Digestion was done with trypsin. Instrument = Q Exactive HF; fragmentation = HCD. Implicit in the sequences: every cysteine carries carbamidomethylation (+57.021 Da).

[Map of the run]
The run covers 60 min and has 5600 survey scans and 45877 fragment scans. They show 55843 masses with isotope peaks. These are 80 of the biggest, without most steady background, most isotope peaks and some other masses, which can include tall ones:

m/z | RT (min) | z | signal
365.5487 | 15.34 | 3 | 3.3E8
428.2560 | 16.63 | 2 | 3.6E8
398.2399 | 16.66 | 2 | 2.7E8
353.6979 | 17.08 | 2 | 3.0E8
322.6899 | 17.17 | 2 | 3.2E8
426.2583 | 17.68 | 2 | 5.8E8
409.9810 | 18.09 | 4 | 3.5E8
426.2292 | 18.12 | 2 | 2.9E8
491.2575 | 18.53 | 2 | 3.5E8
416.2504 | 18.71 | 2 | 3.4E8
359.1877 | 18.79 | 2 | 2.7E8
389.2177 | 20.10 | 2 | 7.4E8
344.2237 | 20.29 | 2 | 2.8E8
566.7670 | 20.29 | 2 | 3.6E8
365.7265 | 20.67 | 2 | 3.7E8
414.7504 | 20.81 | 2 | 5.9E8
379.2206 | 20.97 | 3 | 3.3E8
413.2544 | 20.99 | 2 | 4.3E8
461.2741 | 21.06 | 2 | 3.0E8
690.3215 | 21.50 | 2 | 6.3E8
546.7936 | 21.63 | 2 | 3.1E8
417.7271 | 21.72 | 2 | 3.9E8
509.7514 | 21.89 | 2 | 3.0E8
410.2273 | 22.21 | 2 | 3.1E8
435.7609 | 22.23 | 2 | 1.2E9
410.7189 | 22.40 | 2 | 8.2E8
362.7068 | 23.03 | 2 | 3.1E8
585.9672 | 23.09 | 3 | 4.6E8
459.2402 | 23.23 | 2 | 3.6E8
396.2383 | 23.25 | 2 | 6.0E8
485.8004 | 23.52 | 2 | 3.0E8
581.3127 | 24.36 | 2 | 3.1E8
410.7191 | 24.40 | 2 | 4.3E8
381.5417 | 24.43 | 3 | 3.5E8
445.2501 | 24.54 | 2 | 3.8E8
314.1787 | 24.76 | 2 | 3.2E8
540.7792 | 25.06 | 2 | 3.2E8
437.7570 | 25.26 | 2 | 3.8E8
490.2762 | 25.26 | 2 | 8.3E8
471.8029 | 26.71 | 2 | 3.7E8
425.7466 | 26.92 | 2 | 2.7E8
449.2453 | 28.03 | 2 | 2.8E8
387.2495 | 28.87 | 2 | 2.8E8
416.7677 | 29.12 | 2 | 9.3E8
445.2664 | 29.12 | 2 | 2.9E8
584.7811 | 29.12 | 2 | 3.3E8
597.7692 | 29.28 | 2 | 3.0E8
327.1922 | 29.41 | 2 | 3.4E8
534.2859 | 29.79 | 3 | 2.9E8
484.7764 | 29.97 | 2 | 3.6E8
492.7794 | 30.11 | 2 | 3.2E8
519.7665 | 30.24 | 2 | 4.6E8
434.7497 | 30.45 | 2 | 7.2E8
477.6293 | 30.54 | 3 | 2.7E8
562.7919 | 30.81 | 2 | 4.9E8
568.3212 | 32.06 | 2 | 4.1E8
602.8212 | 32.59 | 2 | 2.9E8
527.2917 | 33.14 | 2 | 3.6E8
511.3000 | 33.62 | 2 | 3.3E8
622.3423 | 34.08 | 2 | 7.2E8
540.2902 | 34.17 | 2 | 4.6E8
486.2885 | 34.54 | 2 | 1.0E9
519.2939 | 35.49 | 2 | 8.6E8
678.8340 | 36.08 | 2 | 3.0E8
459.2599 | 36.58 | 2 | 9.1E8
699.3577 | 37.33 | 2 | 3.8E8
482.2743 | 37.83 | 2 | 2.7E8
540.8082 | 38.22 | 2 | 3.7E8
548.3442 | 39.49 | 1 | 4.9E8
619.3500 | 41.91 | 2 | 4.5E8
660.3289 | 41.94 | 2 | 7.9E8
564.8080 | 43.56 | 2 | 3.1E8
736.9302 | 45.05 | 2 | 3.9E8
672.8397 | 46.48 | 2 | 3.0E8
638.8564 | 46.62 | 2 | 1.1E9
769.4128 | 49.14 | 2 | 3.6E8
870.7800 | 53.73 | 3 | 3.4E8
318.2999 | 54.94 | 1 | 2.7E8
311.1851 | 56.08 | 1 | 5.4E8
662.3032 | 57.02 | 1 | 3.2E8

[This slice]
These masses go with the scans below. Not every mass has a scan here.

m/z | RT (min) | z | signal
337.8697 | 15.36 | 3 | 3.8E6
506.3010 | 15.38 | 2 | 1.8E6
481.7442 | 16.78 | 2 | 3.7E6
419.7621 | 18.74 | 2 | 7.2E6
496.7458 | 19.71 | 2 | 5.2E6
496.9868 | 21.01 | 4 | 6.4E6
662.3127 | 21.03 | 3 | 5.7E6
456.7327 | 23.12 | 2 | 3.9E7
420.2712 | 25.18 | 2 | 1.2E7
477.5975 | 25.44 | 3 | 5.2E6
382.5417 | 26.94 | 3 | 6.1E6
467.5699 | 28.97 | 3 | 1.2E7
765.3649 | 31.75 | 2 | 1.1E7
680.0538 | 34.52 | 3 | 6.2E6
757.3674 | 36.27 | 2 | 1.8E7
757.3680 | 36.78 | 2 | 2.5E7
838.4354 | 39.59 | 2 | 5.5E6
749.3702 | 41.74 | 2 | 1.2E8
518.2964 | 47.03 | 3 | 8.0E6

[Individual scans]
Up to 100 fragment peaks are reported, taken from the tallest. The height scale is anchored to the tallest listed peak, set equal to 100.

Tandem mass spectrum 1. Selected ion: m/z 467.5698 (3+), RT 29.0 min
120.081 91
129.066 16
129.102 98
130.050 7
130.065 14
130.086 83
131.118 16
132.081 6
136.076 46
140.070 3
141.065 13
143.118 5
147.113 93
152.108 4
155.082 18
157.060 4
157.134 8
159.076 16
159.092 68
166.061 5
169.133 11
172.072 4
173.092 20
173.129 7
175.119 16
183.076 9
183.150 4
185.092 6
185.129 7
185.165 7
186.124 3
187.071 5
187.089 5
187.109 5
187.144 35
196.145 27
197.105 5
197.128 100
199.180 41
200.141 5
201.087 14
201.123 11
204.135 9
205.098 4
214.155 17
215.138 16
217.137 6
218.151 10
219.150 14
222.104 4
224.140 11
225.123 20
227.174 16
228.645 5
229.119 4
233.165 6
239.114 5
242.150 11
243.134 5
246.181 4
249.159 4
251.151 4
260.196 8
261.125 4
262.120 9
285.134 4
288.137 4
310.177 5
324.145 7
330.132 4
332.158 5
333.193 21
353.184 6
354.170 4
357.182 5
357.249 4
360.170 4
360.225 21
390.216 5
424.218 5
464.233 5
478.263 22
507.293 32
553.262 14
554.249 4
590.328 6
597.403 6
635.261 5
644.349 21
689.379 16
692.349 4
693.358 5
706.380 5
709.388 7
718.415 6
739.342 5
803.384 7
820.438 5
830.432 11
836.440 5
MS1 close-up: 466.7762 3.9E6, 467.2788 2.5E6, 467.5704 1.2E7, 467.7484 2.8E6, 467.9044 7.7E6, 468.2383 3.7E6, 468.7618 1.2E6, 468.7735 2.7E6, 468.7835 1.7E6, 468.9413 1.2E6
Likeliest peptide: QLEAEWHFGGVK [99%]
Peak assignments: 129.102 y1-H2O, 147.113 y1, 120.081 imm(F), 130.086 y1-NH3, 159.092 imm(W), 507.293 y5, 360.225 y4, 644.349 y6, 225.123 b2-NH3, 214.155 a2, 553.262 b5-H2O, 242.150 b2, 224.140 b2-H2O, 830.432 y7, 262.120 internal-FGG, 353.184 b3-H2O, 739.342 b6-H2O, 424.218 b4-H2O, 246.181 y2, 152.108 y3^2, 330.132 internal-EAE, 554.249 b5-NH3, 354.170 b3-NH3

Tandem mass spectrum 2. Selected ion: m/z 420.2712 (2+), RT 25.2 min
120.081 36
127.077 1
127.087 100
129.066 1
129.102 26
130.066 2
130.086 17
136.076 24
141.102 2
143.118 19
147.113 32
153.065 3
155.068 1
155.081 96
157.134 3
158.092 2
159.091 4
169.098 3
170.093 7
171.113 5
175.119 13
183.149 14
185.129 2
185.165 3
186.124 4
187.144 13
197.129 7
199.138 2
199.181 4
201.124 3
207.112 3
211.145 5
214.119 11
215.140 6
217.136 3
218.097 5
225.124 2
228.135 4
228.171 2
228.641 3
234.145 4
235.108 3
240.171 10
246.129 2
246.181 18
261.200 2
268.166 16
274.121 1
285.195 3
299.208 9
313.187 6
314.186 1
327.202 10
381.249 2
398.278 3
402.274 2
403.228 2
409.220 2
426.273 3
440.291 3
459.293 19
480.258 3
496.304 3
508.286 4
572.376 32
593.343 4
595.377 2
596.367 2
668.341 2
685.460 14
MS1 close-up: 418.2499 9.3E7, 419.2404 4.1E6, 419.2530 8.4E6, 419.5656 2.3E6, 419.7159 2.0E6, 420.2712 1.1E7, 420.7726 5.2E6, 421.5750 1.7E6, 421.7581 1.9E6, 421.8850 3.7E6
Likeliest peptide: GPILGGVVK [50%]; else GPIIGGVVK [50%]
The sequence fits with Ile and with Leu.
Peak assignments (top candidate): 127.087 a2, 155.081 b2, 147.113 y1, 572.376 y6, 129.102 y1-H2O, 459.293 y5, 143.118 internal-LG-CO, 246.181 y2, 130.086 y1-NH3, 268.166 b3, 183.149 internal-PI-CO, 685.460 y7, 214.119 internal-GGV, 240.171 a3, 327.202 internal-LGGV, 313.187 internal-GGVV, 211.145 internal-PI, 171.113 internal-LG, 228.135 internal-LGG, 228.171 y2-H2O, 381.249 b4, 402.274 y4

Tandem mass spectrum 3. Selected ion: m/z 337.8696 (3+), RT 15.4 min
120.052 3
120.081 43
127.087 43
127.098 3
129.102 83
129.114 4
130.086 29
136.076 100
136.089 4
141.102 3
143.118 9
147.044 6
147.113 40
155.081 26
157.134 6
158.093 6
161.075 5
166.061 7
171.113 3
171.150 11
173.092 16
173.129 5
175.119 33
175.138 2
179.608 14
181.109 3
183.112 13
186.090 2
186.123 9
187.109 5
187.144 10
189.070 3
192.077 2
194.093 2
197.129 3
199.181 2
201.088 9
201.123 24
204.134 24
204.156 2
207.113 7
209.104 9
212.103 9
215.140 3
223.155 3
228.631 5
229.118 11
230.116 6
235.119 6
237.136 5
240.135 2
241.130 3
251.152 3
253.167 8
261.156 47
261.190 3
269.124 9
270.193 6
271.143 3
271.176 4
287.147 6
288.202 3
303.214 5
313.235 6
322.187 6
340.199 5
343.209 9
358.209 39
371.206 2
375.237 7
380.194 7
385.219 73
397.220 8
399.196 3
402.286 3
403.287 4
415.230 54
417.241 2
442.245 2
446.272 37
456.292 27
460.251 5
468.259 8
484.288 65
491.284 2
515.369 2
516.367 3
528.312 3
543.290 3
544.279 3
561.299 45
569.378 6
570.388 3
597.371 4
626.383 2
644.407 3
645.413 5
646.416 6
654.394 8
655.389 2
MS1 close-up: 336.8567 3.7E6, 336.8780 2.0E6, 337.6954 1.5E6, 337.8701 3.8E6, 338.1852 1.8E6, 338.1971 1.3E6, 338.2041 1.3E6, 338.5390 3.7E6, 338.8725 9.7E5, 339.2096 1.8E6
Likeliest peptide: IRDVIGPGGK [99%]
Peak assignments: 129.102 y1-H2O, 385.219 b3, 484.288 b4, 415.230 y5, 261.156 y3, 127.087 b2-NH3^2, 147.113 y1, 358.209 y4, 130.086 y1-NH3, 456.292 a4, 204.134 y2, 179.608 y4^2, 269.124 internal-GPGG, 212.103 internal-GPG, 186.123 y2-H2O, 253.167 b2-NH3, 654.394 b6, 569.378 a5, 270.193 b2, 187.109 y2-NH3, 340.199 y4-H2O, 597.371 b5, 129.114 imm(R), 528.312 y6, 371.206 internal-RDV

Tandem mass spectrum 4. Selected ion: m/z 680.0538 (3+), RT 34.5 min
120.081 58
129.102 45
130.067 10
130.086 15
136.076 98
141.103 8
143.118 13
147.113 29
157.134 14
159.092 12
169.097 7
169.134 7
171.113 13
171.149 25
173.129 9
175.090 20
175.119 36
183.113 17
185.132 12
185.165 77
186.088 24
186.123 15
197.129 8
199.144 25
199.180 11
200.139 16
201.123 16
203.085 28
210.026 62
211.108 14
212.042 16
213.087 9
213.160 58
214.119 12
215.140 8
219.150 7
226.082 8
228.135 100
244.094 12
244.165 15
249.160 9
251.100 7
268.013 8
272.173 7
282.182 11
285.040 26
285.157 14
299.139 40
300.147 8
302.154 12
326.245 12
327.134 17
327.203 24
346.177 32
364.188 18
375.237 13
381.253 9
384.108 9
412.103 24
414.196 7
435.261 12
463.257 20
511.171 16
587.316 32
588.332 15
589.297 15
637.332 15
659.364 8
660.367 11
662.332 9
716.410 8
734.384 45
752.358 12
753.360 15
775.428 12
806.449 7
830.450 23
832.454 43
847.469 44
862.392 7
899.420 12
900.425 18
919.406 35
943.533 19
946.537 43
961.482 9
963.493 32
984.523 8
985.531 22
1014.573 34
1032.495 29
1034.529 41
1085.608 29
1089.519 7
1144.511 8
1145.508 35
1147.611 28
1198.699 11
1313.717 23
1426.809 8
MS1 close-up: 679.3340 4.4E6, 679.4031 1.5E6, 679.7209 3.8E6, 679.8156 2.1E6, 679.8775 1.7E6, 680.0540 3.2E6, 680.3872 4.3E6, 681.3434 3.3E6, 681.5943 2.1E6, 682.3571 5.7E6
Likeliest peptide: INVVGQIDLAALNQSTRPK via the M+1 peak [99%]
Peak assignments: 228.135 b2, 129.102 y1-H2O, 847.469 y16-NH3^2, 1014.573 y9, 1085.608 y10, 147.113 y1, 327.203 b3, 830.450 y7, 1313.717 y12, 943.533 y8, 200.139 a2, 244.165 y2, 130.086 y1-NH3, 285.157 internal-VGQ, 211.108 b2-NH3, 1198.699 y11, 716.410 y6, 1426.809 y13, 806.449 y15^2, 414.196 internal-GQID

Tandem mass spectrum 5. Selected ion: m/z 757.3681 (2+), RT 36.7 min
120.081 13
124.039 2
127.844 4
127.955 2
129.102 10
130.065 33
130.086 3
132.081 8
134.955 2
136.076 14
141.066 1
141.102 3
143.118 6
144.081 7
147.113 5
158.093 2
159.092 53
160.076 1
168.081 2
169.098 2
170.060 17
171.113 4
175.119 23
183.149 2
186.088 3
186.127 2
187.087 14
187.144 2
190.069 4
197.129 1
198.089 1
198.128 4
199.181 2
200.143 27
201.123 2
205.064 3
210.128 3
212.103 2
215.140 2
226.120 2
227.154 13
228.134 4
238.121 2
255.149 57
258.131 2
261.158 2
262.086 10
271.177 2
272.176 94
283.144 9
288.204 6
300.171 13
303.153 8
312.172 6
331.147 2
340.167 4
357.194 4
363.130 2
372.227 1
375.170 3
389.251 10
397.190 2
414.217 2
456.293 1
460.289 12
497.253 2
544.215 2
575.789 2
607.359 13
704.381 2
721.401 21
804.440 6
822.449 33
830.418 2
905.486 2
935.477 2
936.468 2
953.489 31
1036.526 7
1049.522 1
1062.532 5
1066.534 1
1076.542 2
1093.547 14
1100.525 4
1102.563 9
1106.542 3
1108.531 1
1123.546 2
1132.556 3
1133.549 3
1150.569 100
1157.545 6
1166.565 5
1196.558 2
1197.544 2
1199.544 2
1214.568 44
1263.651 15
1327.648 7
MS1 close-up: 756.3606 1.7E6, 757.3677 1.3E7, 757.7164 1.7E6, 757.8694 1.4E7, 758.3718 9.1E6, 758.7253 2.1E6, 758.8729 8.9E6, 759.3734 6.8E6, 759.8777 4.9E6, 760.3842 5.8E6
Likeliest peptide: WLGGM(+15.99)MTNFATIR [99%]
Peak assignments: 1150.569 y11-CH4SO, 272.176 a2, 159.092 imm(W), 1214.568 y11, 822.449 y7, 953.489 y8, 175.119 y1, 721.401 y6, 1263.651 y12-CH4SO, 1093.547 y10-CH4SO, 120.081 imm(F), 300.171 b2, 607.359 y5, 460.289 y4, 262.086 internal-GGM(+15.99), 389.251 y3, 1036.526 y9-CH4SO, 1327.648 y12, 143.118 internal-LG-CO, 1157.545 y10, 804.440 y7-H2O, 288.204 y2, 228.134 internal-LGG, 357.194 b3, 171.113 internal-LG, 1100.525 y9, 375.170 internal-LGGM(+15.99), 205.064 internal-GM(+15.99), 936.468 y8-NH3, 1197.544 y11-NH3, 935.477 y8-H2O, 158.093 y1-NH3, 215.140 internal-TI, 1196.558 y11-H2O, 497.253 b5-CH4SO, 414.217 b4, 187.144 internal-TI-CO, 271.177 y2-NH3, 372.227 y3-NH3, 197.129 internal-TI-H2O

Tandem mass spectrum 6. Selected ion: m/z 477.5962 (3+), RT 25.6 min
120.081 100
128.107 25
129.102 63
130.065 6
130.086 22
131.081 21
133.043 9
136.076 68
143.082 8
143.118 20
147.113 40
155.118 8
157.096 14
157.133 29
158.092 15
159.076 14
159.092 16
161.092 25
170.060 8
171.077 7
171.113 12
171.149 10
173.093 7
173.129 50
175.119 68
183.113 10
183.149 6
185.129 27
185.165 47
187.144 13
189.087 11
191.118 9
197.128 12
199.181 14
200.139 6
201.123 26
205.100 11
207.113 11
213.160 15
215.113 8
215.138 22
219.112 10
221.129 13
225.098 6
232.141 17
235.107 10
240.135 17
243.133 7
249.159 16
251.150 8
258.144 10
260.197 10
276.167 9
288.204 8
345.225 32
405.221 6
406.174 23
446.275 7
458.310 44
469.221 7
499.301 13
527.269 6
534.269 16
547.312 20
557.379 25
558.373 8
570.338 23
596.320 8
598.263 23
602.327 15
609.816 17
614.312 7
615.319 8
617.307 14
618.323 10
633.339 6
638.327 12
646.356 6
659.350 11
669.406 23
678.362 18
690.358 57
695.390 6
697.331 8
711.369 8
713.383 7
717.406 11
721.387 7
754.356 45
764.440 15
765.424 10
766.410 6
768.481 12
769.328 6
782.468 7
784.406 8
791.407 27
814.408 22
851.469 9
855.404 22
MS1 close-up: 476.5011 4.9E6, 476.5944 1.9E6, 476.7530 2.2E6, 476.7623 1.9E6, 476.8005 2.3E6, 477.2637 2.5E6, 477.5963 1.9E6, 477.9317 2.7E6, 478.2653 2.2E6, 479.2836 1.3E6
Likeliest peptide: KLAEDGPCVILGR via the M+3 peak [90%]
Peak assignments: 175.119 y1, 458.310 y4, 345.225 y3, 557.379 y5, 232.141 y2, 158.092 y1-NH3, 717.406 y6, 618.323 b12-H2O^2, 133.043 imm(C(cam)), 215.113 y2-NH3, 711.369 b7, 615.319 b6 iso1, 614.312 b6

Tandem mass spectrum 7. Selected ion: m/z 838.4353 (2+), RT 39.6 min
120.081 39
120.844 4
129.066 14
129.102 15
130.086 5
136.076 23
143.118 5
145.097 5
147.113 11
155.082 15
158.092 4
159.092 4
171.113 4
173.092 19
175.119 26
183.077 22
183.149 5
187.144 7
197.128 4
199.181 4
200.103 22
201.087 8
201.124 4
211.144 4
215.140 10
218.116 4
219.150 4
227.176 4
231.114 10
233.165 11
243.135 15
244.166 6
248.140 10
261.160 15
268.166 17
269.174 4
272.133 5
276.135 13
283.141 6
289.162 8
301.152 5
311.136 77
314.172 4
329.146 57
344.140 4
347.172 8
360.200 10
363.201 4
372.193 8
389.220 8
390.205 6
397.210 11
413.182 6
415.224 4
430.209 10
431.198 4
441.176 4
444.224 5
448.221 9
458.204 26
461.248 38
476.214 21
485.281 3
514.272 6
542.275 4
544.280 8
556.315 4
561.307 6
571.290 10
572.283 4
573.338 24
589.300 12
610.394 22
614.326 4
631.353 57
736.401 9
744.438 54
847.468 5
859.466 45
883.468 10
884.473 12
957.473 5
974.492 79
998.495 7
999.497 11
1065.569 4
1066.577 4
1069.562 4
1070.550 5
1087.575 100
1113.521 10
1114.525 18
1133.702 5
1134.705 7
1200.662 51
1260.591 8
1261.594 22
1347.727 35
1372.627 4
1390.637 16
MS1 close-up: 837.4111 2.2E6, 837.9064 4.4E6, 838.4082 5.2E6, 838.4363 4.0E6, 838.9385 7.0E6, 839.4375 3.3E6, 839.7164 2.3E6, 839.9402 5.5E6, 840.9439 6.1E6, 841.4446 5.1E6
Likeliest peptide: EAQFLLDDIGITANR [99%]
Peak assignments: 1087.575 y10, 974.492 y9, 311.136 b3-H2O, 631.353 y6, 329.146 b3, 744.438 y7, 1200.662 y11, 859.466 y8, 120.081 imm(F), 461.248 y4, 1347.727 y12, 458.204 b4-H2O, 175.119 y1, 200.103 internal-AQ, 183.077 b2-H2O, 476.214 b4, 173.092 a2, 261.160 internal-FL, 276.135 internal-QF, 589.300 b5, 233.165 internal-FL-CO, 360.200 y3, 571.290 b5-H2O, 248.140 internal-QF-CO, 215.140 internal-IT, 448.221 a4, 347.172 internal-AQF, 389.220 internal-QFL, 201.087 b2, 289.162 y2, 187.144 internal-IT-CO, 561.307 a5, 1070.550 y10-NH3, 272.133 y2-NH3, 957.473 y9-NH3, 444.224 y4-NH3, 143.118 internal-IG-CO, 301.152 a3, 1069.562 y10-H2O, 158.092 y1-NH3, 197.128 internal-IT-H2O, 227.176 internal-LL, 199.181 internal-LL-CO, 171.113 internal-IG, 614.326 y6-NH3

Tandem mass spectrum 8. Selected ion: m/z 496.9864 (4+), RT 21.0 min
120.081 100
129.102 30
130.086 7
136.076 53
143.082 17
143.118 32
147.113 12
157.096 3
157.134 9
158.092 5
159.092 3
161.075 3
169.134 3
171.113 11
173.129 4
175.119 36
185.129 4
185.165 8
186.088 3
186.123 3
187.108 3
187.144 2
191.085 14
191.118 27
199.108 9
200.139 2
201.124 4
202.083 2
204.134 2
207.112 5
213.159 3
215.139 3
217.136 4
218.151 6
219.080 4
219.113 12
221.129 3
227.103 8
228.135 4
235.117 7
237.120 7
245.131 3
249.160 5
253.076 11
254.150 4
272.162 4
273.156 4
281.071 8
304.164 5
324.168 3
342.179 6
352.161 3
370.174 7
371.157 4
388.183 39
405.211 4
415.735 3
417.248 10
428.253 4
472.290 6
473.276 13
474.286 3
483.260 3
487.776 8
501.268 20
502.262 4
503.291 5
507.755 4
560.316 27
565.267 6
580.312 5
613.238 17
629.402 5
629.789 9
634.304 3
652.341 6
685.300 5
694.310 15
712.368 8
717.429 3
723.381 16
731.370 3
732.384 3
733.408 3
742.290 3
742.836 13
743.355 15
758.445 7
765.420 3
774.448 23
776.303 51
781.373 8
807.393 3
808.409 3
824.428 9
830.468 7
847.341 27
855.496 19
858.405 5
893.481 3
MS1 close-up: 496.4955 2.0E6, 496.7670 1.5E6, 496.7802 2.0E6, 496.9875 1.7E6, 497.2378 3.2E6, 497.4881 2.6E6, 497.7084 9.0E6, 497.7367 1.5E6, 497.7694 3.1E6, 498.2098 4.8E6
Likeliest peptide: KGSDIPEEDRDYYLER [99%]
Peak assignments: 136.076 imm(Y), 388.183 b4, 175.119 y1, 501.268 b5, 694.310 y10^2, 742.836 y11^2, 473.276 a5, 417.248 y3, 629.789 y9^2, 370.174 b4-H2O, 565.267 y8^2, 158.092 y1-NH3, 580.312 y4, 685.300 y10-H2O^2, 858.405 y6, 304.164 y2, 371.157 b4-NH3, 507.755 y7^2, 273.156 b3, 186.123 b2, 483.260 b5-H2O

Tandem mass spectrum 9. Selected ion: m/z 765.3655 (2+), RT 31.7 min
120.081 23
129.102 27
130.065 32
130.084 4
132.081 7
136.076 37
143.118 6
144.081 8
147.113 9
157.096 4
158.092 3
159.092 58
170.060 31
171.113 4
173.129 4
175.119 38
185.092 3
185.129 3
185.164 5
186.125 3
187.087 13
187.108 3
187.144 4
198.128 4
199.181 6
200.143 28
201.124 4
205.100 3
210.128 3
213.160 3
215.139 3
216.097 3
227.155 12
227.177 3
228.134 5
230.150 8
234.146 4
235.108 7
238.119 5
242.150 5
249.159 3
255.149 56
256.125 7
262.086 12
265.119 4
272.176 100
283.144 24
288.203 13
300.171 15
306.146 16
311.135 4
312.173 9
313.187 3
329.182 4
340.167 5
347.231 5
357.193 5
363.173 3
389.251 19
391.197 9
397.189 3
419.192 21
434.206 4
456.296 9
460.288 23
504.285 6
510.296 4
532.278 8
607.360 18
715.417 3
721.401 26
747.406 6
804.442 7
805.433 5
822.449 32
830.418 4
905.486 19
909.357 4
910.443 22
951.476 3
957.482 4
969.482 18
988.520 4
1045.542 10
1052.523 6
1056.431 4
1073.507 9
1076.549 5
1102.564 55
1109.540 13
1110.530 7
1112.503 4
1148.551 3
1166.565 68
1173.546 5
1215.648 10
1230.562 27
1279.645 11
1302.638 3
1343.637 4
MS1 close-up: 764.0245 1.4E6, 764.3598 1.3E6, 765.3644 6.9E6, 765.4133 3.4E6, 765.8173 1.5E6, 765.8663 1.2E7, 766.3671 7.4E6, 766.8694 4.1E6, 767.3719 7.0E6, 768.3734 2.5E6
Against scan 5, the neutral mass is about 15.99 Da heavier. The peaks in common include scan 5's b3, y1, y2, y3, y4, y5, y6 and y7. Shifted by that mass: scan 5's y8 to 969.482, y10 to 1173.546, y11 to 1230.562, y12 to 1343.637.
Likeliest peptide: WLGGM(+15.99)M(+15.99)TNFATIR [99%]
Peak assignments: 272.176 a2, 1166.565 y11-CH4SO, 159.092 imm(W), 175.119 y1, 822.449 y7, 1230.562 y11, 721.401 y6, 460.288 y4, 120.081 imm(F), 905.486 y8-CH4SO, 389.251 y3, 969.482 y8, 607.360 y5, 300.171 b2, 1109.540 y10-CH4SO, 288.203 y2, 262.086 internal-GGM(+15.99), 1279.645 y12-CH4SO, 804.442 y7-H2O, 1052.523 y9-CH4SO, 1173.546 y10, 357.193 b3, 228.134 internal-LGG, 1343.637 y12, 434.206 internal-TNFA, 158.092 y1-NH3, 951.476 y8-H2O

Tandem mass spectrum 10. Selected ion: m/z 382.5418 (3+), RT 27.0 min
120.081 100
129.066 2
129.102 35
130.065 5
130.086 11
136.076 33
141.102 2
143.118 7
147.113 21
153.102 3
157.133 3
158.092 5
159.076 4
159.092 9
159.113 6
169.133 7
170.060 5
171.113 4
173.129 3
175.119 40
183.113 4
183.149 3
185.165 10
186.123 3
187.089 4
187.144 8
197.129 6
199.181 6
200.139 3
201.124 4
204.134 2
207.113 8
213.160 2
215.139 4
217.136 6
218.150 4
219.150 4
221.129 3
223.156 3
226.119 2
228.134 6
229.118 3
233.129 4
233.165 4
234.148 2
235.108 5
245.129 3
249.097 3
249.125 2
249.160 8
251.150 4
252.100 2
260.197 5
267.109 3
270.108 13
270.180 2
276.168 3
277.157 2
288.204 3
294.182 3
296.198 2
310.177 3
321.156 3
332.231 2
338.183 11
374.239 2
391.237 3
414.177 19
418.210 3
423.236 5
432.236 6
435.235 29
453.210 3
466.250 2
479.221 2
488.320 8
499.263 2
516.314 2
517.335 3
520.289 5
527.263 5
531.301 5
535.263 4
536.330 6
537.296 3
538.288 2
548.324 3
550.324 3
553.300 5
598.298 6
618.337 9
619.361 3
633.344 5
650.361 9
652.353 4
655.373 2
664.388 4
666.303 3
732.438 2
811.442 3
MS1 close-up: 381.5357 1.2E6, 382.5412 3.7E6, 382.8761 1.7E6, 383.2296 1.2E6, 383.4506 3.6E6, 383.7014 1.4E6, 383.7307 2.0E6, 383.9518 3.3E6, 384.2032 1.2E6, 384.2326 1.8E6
Likeliest peptide: FEHIALPYR [99%]
Peak assignments: 120.081 imm(F), 175.119 y1, 136.076 imm(Y), 435.235 y3, 414.177 b3, 338.183 y2, 598.298 b5, 531.301 y4-NH3, 158.092 y1-NH3, 527.263 b4, 251.150 internal-HI, 619.361 y5, 223.156 internal-HI-CO, 267.109 internal-EH, 418.210 y3-NH3, 321.156 y2-NH3, 310.177 y5^2, 249.097 internal-EH-H2O, 548.324 y4, 499.263 a4, 249.125 a2, 732.438 y6

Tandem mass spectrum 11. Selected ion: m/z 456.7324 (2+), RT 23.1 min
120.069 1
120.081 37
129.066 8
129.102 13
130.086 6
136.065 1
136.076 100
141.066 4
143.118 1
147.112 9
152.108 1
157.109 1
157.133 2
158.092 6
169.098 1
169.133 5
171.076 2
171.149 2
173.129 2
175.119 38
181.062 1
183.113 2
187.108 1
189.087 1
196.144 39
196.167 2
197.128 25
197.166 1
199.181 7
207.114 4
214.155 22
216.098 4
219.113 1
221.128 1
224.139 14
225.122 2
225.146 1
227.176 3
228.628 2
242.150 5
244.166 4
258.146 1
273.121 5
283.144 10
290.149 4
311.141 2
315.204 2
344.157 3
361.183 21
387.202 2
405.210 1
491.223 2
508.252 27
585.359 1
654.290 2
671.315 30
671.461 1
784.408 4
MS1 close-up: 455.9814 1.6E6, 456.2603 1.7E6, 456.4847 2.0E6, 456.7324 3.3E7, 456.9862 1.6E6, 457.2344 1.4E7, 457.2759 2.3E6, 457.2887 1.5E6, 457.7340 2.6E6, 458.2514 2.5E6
Likeliest peptide: QLYFADR [99%]
Peak assignments: 136.076 imm(Y), 175.119 y1, 120.081 imm(F), 671.315 y5, 508.252 y4, 214.155 a2, 361.183 y3, 224.139 b2-H2O, 283.144 internal-YF-CO, 158.092 y1-NH3, 242.150 b2, 273.121 y2-NH3, 290.149 y2, 344.157 y3-NH3, 225.122 b2-NH3, 311.141 internal-YF, 387.202 b3-H2O, 654.290 y5-NH3, 491.223 y4-NH3, 219.113 internal-FA, 405.210 b3, 157.109 y1-H2O

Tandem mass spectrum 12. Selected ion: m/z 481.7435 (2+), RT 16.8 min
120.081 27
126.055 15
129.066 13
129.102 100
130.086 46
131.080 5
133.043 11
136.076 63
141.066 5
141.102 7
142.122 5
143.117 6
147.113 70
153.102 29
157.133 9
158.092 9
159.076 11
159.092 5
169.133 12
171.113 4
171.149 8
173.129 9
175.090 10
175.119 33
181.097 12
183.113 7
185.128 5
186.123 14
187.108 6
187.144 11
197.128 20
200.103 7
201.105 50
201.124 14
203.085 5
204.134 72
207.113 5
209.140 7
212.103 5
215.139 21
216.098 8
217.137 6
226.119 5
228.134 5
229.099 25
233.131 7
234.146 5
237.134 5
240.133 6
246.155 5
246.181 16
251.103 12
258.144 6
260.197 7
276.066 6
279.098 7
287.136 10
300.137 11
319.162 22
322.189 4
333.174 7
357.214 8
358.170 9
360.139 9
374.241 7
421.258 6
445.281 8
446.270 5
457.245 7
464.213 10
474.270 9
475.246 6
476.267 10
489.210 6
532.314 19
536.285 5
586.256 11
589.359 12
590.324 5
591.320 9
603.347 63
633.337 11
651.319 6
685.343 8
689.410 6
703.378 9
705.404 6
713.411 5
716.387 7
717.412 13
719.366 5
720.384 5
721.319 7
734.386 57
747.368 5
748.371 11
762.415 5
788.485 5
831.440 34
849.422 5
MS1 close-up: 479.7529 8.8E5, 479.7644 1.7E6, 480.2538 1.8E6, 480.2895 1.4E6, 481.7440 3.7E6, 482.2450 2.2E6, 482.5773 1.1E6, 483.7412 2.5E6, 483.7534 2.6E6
Likeliest peptide: MPMASAQVK [99%]
Peak assignments: 129.102 y1-H2O, 147.113 y1, 603.347 y6, 734.386 y7, 201.105 a2, 130.086 y1-NH3, 831.440 y8, 229.099 b2, 532.314 y5, 246.181 y2, 300.137 internal-PMA, 287.136 internal-SAQ, 358.170 internal-ASAQ, 360.139 b3, 357.214 y3-NH3, 445.281 y4, 374.241 y3, 716.387 y7-H2O, 258.144 y5-NH3^2

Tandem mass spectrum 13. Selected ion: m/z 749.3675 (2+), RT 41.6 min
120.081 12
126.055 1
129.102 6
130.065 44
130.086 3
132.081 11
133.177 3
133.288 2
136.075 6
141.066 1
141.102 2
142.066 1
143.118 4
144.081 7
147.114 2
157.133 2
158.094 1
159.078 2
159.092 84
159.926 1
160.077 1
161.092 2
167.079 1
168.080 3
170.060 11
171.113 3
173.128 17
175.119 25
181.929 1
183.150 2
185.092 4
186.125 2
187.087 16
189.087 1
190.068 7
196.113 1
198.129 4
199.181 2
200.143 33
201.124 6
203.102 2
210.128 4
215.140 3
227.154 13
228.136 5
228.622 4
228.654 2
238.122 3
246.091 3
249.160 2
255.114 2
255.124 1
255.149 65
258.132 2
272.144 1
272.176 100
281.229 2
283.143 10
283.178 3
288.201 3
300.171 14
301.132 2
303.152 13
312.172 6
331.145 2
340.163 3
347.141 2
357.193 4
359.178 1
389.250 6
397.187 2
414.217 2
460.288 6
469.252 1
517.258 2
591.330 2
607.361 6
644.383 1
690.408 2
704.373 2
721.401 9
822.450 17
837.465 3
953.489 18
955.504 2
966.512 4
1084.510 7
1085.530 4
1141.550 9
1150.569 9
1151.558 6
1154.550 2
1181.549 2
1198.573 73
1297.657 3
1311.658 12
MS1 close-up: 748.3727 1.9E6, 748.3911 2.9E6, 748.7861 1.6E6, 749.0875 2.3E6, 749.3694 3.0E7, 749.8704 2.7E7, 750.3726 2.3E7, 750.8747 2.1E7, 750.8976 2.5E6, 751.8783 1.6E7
Relative to scan 5, this peptide measures about 16.00 Da lighter. Shared peaks include that scan's y1, y2, y3, y4, y5, y6, y7 and y8. Shifted by that mass: that scan's y10 to 1141.550, y11 to 1198.573, y12 to 1311.658.
Likeliest peptide: WLGGMMTNFATIR [99%]
Peak assignments: 272.176 a2, 159.092 imm(W), 1198.573 y11, 175.119 y1, 953.489 y8, 822.450 y7, 300.171 b2, 120.081 imm(F), 1311.658 y12, 1141.550 y10, 721.401 y6, 607.361 y5, 389.250 y3, 460.288 y4, 228.136 internal-LGG, 143.118 internal-LG-CO, 357.193 b3, 246.091 internal-GGM, 171.113 internal-LG, 288.201 y2, 215.140 internal-TI, 414.217 b4, 1181.549 y11-NH3, 347.141 internal-MTN, 704.373 y6-NH3, 158.094 y1-NH3, 359.178 internal-LGGM

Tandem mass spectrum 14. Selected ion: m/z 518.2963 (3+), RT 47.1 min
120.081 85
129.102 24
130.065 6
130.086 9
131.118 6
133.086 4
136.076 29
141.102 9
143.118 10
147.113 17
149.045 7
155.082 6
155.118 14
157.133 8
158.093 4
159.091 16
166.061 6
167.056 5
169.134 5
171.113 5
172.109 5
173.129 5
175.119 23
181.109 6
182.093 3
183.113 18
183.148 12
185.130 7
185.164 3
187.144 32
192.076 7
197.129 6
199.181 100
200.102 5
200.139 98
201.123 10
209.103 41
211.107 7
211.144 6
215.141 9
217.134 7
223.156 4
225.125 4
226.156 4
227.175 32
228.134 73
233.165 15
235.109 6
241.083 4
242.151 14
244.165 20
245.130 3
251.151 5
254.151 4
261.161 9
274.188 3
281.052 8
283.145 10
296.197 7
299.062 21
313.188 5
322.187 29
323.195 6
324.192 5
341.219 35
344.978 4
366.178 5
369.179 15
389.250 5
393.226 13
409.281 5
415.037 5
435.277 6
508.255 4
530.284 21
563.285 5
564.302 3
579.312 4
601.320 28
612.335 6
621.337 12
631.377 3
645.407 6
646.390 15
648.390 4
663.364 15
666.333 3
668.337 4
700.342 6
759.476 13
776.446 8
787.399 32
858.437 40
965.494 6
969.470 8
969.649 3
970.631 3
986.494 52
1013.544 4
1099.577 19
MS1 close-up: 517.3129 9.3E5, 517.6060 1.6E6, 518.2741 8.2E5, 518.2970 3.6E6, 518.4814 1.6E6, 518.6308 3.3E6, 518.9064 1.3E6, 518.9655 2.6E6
Likeliest peptide: ILNLIQAWAHAFR [99%]
Peak assignments: 199.181 a2, 120.081 imm(F), 986.494 y8, 858.437 y7, 341.219 b3, 227.175 b2, 787.399 y6, 322.187 y2, 601.320 y5, 175.119 y1, 530.284 y4, 1099.577 y9, 159.091 imm(W), 393.226 y3, 969.470 y8-NH3, 313.188 internal-IQA, 324.192 b3-NH3, 158.093 y1-NH3

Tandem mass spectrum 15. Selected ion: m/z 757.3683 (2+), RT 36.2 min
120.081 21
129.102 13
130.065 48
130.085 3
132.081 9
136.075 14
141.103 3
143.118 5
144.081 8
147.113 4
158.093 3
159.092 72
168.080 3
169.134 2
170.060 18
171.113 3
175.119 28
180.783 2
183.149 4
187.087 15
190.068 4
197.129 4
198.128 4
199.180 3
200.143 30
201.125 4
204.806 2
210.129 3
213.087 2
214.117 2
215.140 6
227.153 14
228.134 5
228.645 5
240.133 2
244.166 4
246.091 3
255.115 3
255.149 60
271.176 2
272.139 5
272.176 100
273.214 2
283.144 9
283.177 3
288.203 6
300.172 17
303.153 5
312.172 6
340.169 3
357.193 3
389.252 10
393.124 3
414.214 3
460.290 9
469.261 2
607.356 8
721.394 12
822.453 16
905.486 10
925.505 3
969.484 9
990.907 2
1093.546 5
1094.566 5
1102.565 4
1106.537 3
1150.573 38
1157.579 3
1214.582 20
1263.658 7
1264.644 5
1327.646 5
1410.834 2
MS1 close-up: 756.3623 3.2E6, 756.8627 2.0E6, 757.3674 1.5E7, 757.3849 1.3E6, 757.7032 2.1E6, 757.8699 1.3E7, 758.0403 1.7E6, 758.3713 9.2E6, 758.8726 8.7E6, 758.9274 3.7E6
The same precursor as scan 5. A modification may sit on another residue here, which would move the fragments between the two sites. Shared peaks include that scan's y2, y3, y4, y5, y6, y7, y11 and y12.
Likeliest peptide: WLGGMM(+15.99)TNFATIR [98%]
Peak assignments: 272.176 a2, 159.092 imm(W), 1150.573 y11-CH4SO, 175.119 y1, 120.081 imm(F), 1214.582 y11, 300.172 b2, 822.453 y7, 721.394 y6, 389.252 y3, 905.486 y8-CH4SO, 460.290 y4, 969.484 y8, 607.356 y5, 1263.658 y12-CH4SO, 215.140 internal-TI, 288.203 y2, 1093.546 y10-CH4SO, 143.118 internal-LG-CO, 1327.646 y12, 228.134 internal-LGG, 197.129 internal-TI-H2O, 246.091 internal-GGM, 357.193 b3, 414.214 b4, 171.113 internal-LG, 158.093 y1-NH3, 393.124 internal-GGMM(+15.99), 271.176 y2-NH3

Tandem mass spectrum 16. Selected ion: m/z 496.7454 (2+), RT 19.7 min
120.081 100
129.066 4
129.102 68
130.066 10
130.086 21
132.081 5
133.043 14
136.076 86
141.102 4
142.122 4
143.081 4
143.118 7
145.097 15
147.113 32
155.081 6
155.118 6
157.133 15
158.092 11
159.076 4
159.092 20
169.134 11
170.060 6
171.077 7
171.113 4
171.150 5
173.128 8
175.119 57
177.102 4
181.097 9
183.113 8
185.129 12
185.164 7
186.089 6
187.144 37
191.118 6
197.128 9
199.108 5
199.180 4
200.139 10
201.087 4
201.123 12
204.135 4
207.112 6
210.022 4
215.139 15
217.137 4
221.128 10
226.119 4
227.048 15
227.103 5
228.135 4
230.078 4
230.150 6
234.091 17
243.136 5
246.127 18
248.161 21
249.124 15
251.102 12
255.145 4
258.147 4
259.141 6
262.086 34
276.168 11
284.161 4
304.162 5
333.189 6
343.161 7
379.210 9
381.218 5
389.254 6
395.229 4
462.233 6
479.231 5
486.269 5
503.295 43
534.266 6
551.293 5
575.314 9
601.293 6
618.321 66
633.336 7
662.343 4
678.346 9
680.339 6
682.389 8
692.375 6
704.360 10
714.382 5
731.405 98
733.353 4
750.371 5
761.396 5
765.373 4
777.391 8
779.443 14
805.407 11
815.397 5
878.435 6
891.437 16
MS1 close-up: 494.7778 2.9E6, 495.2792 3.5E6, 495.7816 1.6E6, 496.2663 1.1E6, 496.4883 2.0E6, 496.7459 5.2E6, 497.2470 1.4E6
Likeliest peptide: TCLDNLTR [99%]
Peak assignments: 731.405 y6, 618.321 y5, 175.119 y1, 503.295 y4, 262.086 b2, 234.091 a2, 891.437 y7, 133.043 imm(C(cam)), 276.168 y2, 158.092 y1-NH3, 343.161 internal-LDN, 389.254 y3, 601.293 y5-NH3, 259.141 y2-NH3, 714.382 y6-NH3, 486.269 y4-NH3

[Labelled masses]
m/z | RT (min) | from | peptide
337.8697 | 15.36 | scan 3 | IRDVIGPGGK
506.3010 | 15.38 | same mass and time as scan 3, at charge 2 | IRDVIGPGGK
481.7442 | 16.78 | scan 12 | MPMASAQVK
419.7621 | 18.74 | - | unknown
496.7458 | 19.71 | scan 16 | TCLDNLTR
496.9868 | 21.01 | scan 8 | KGSDIPEEDRDYYLER
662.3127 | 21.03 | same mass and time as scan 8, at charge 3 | KGSDIPEEDRDYYLER
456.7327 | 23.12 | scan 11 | QLYFADR
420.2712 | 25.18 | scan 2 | GPILGGVVK (I or L uncertain)
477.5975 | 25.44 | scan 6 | KLAEDGPCVILGR via the M+3 peak
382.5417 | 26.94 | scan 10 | FEHIALPYR
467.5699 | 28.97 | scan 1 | QLEAEWHFGGVK
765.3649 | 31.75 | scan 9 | WLGGM(+15.99)M(+15.99)TNFATIR
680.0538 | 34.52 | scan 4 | INVVGQIDLAALNQSTRPK via the M+1 peak
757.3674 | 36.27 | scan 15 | WLGGMM(+15.99)TNFATIR
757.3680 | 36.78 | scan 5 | WLGGM(+15.99)MTNFATIR
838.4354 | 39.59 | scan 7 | EAQFLLDDIGITANR
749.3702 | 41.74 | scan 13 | WLGGMMTNFATIR
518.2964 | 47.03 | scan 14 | ILNLIQAWAHAFR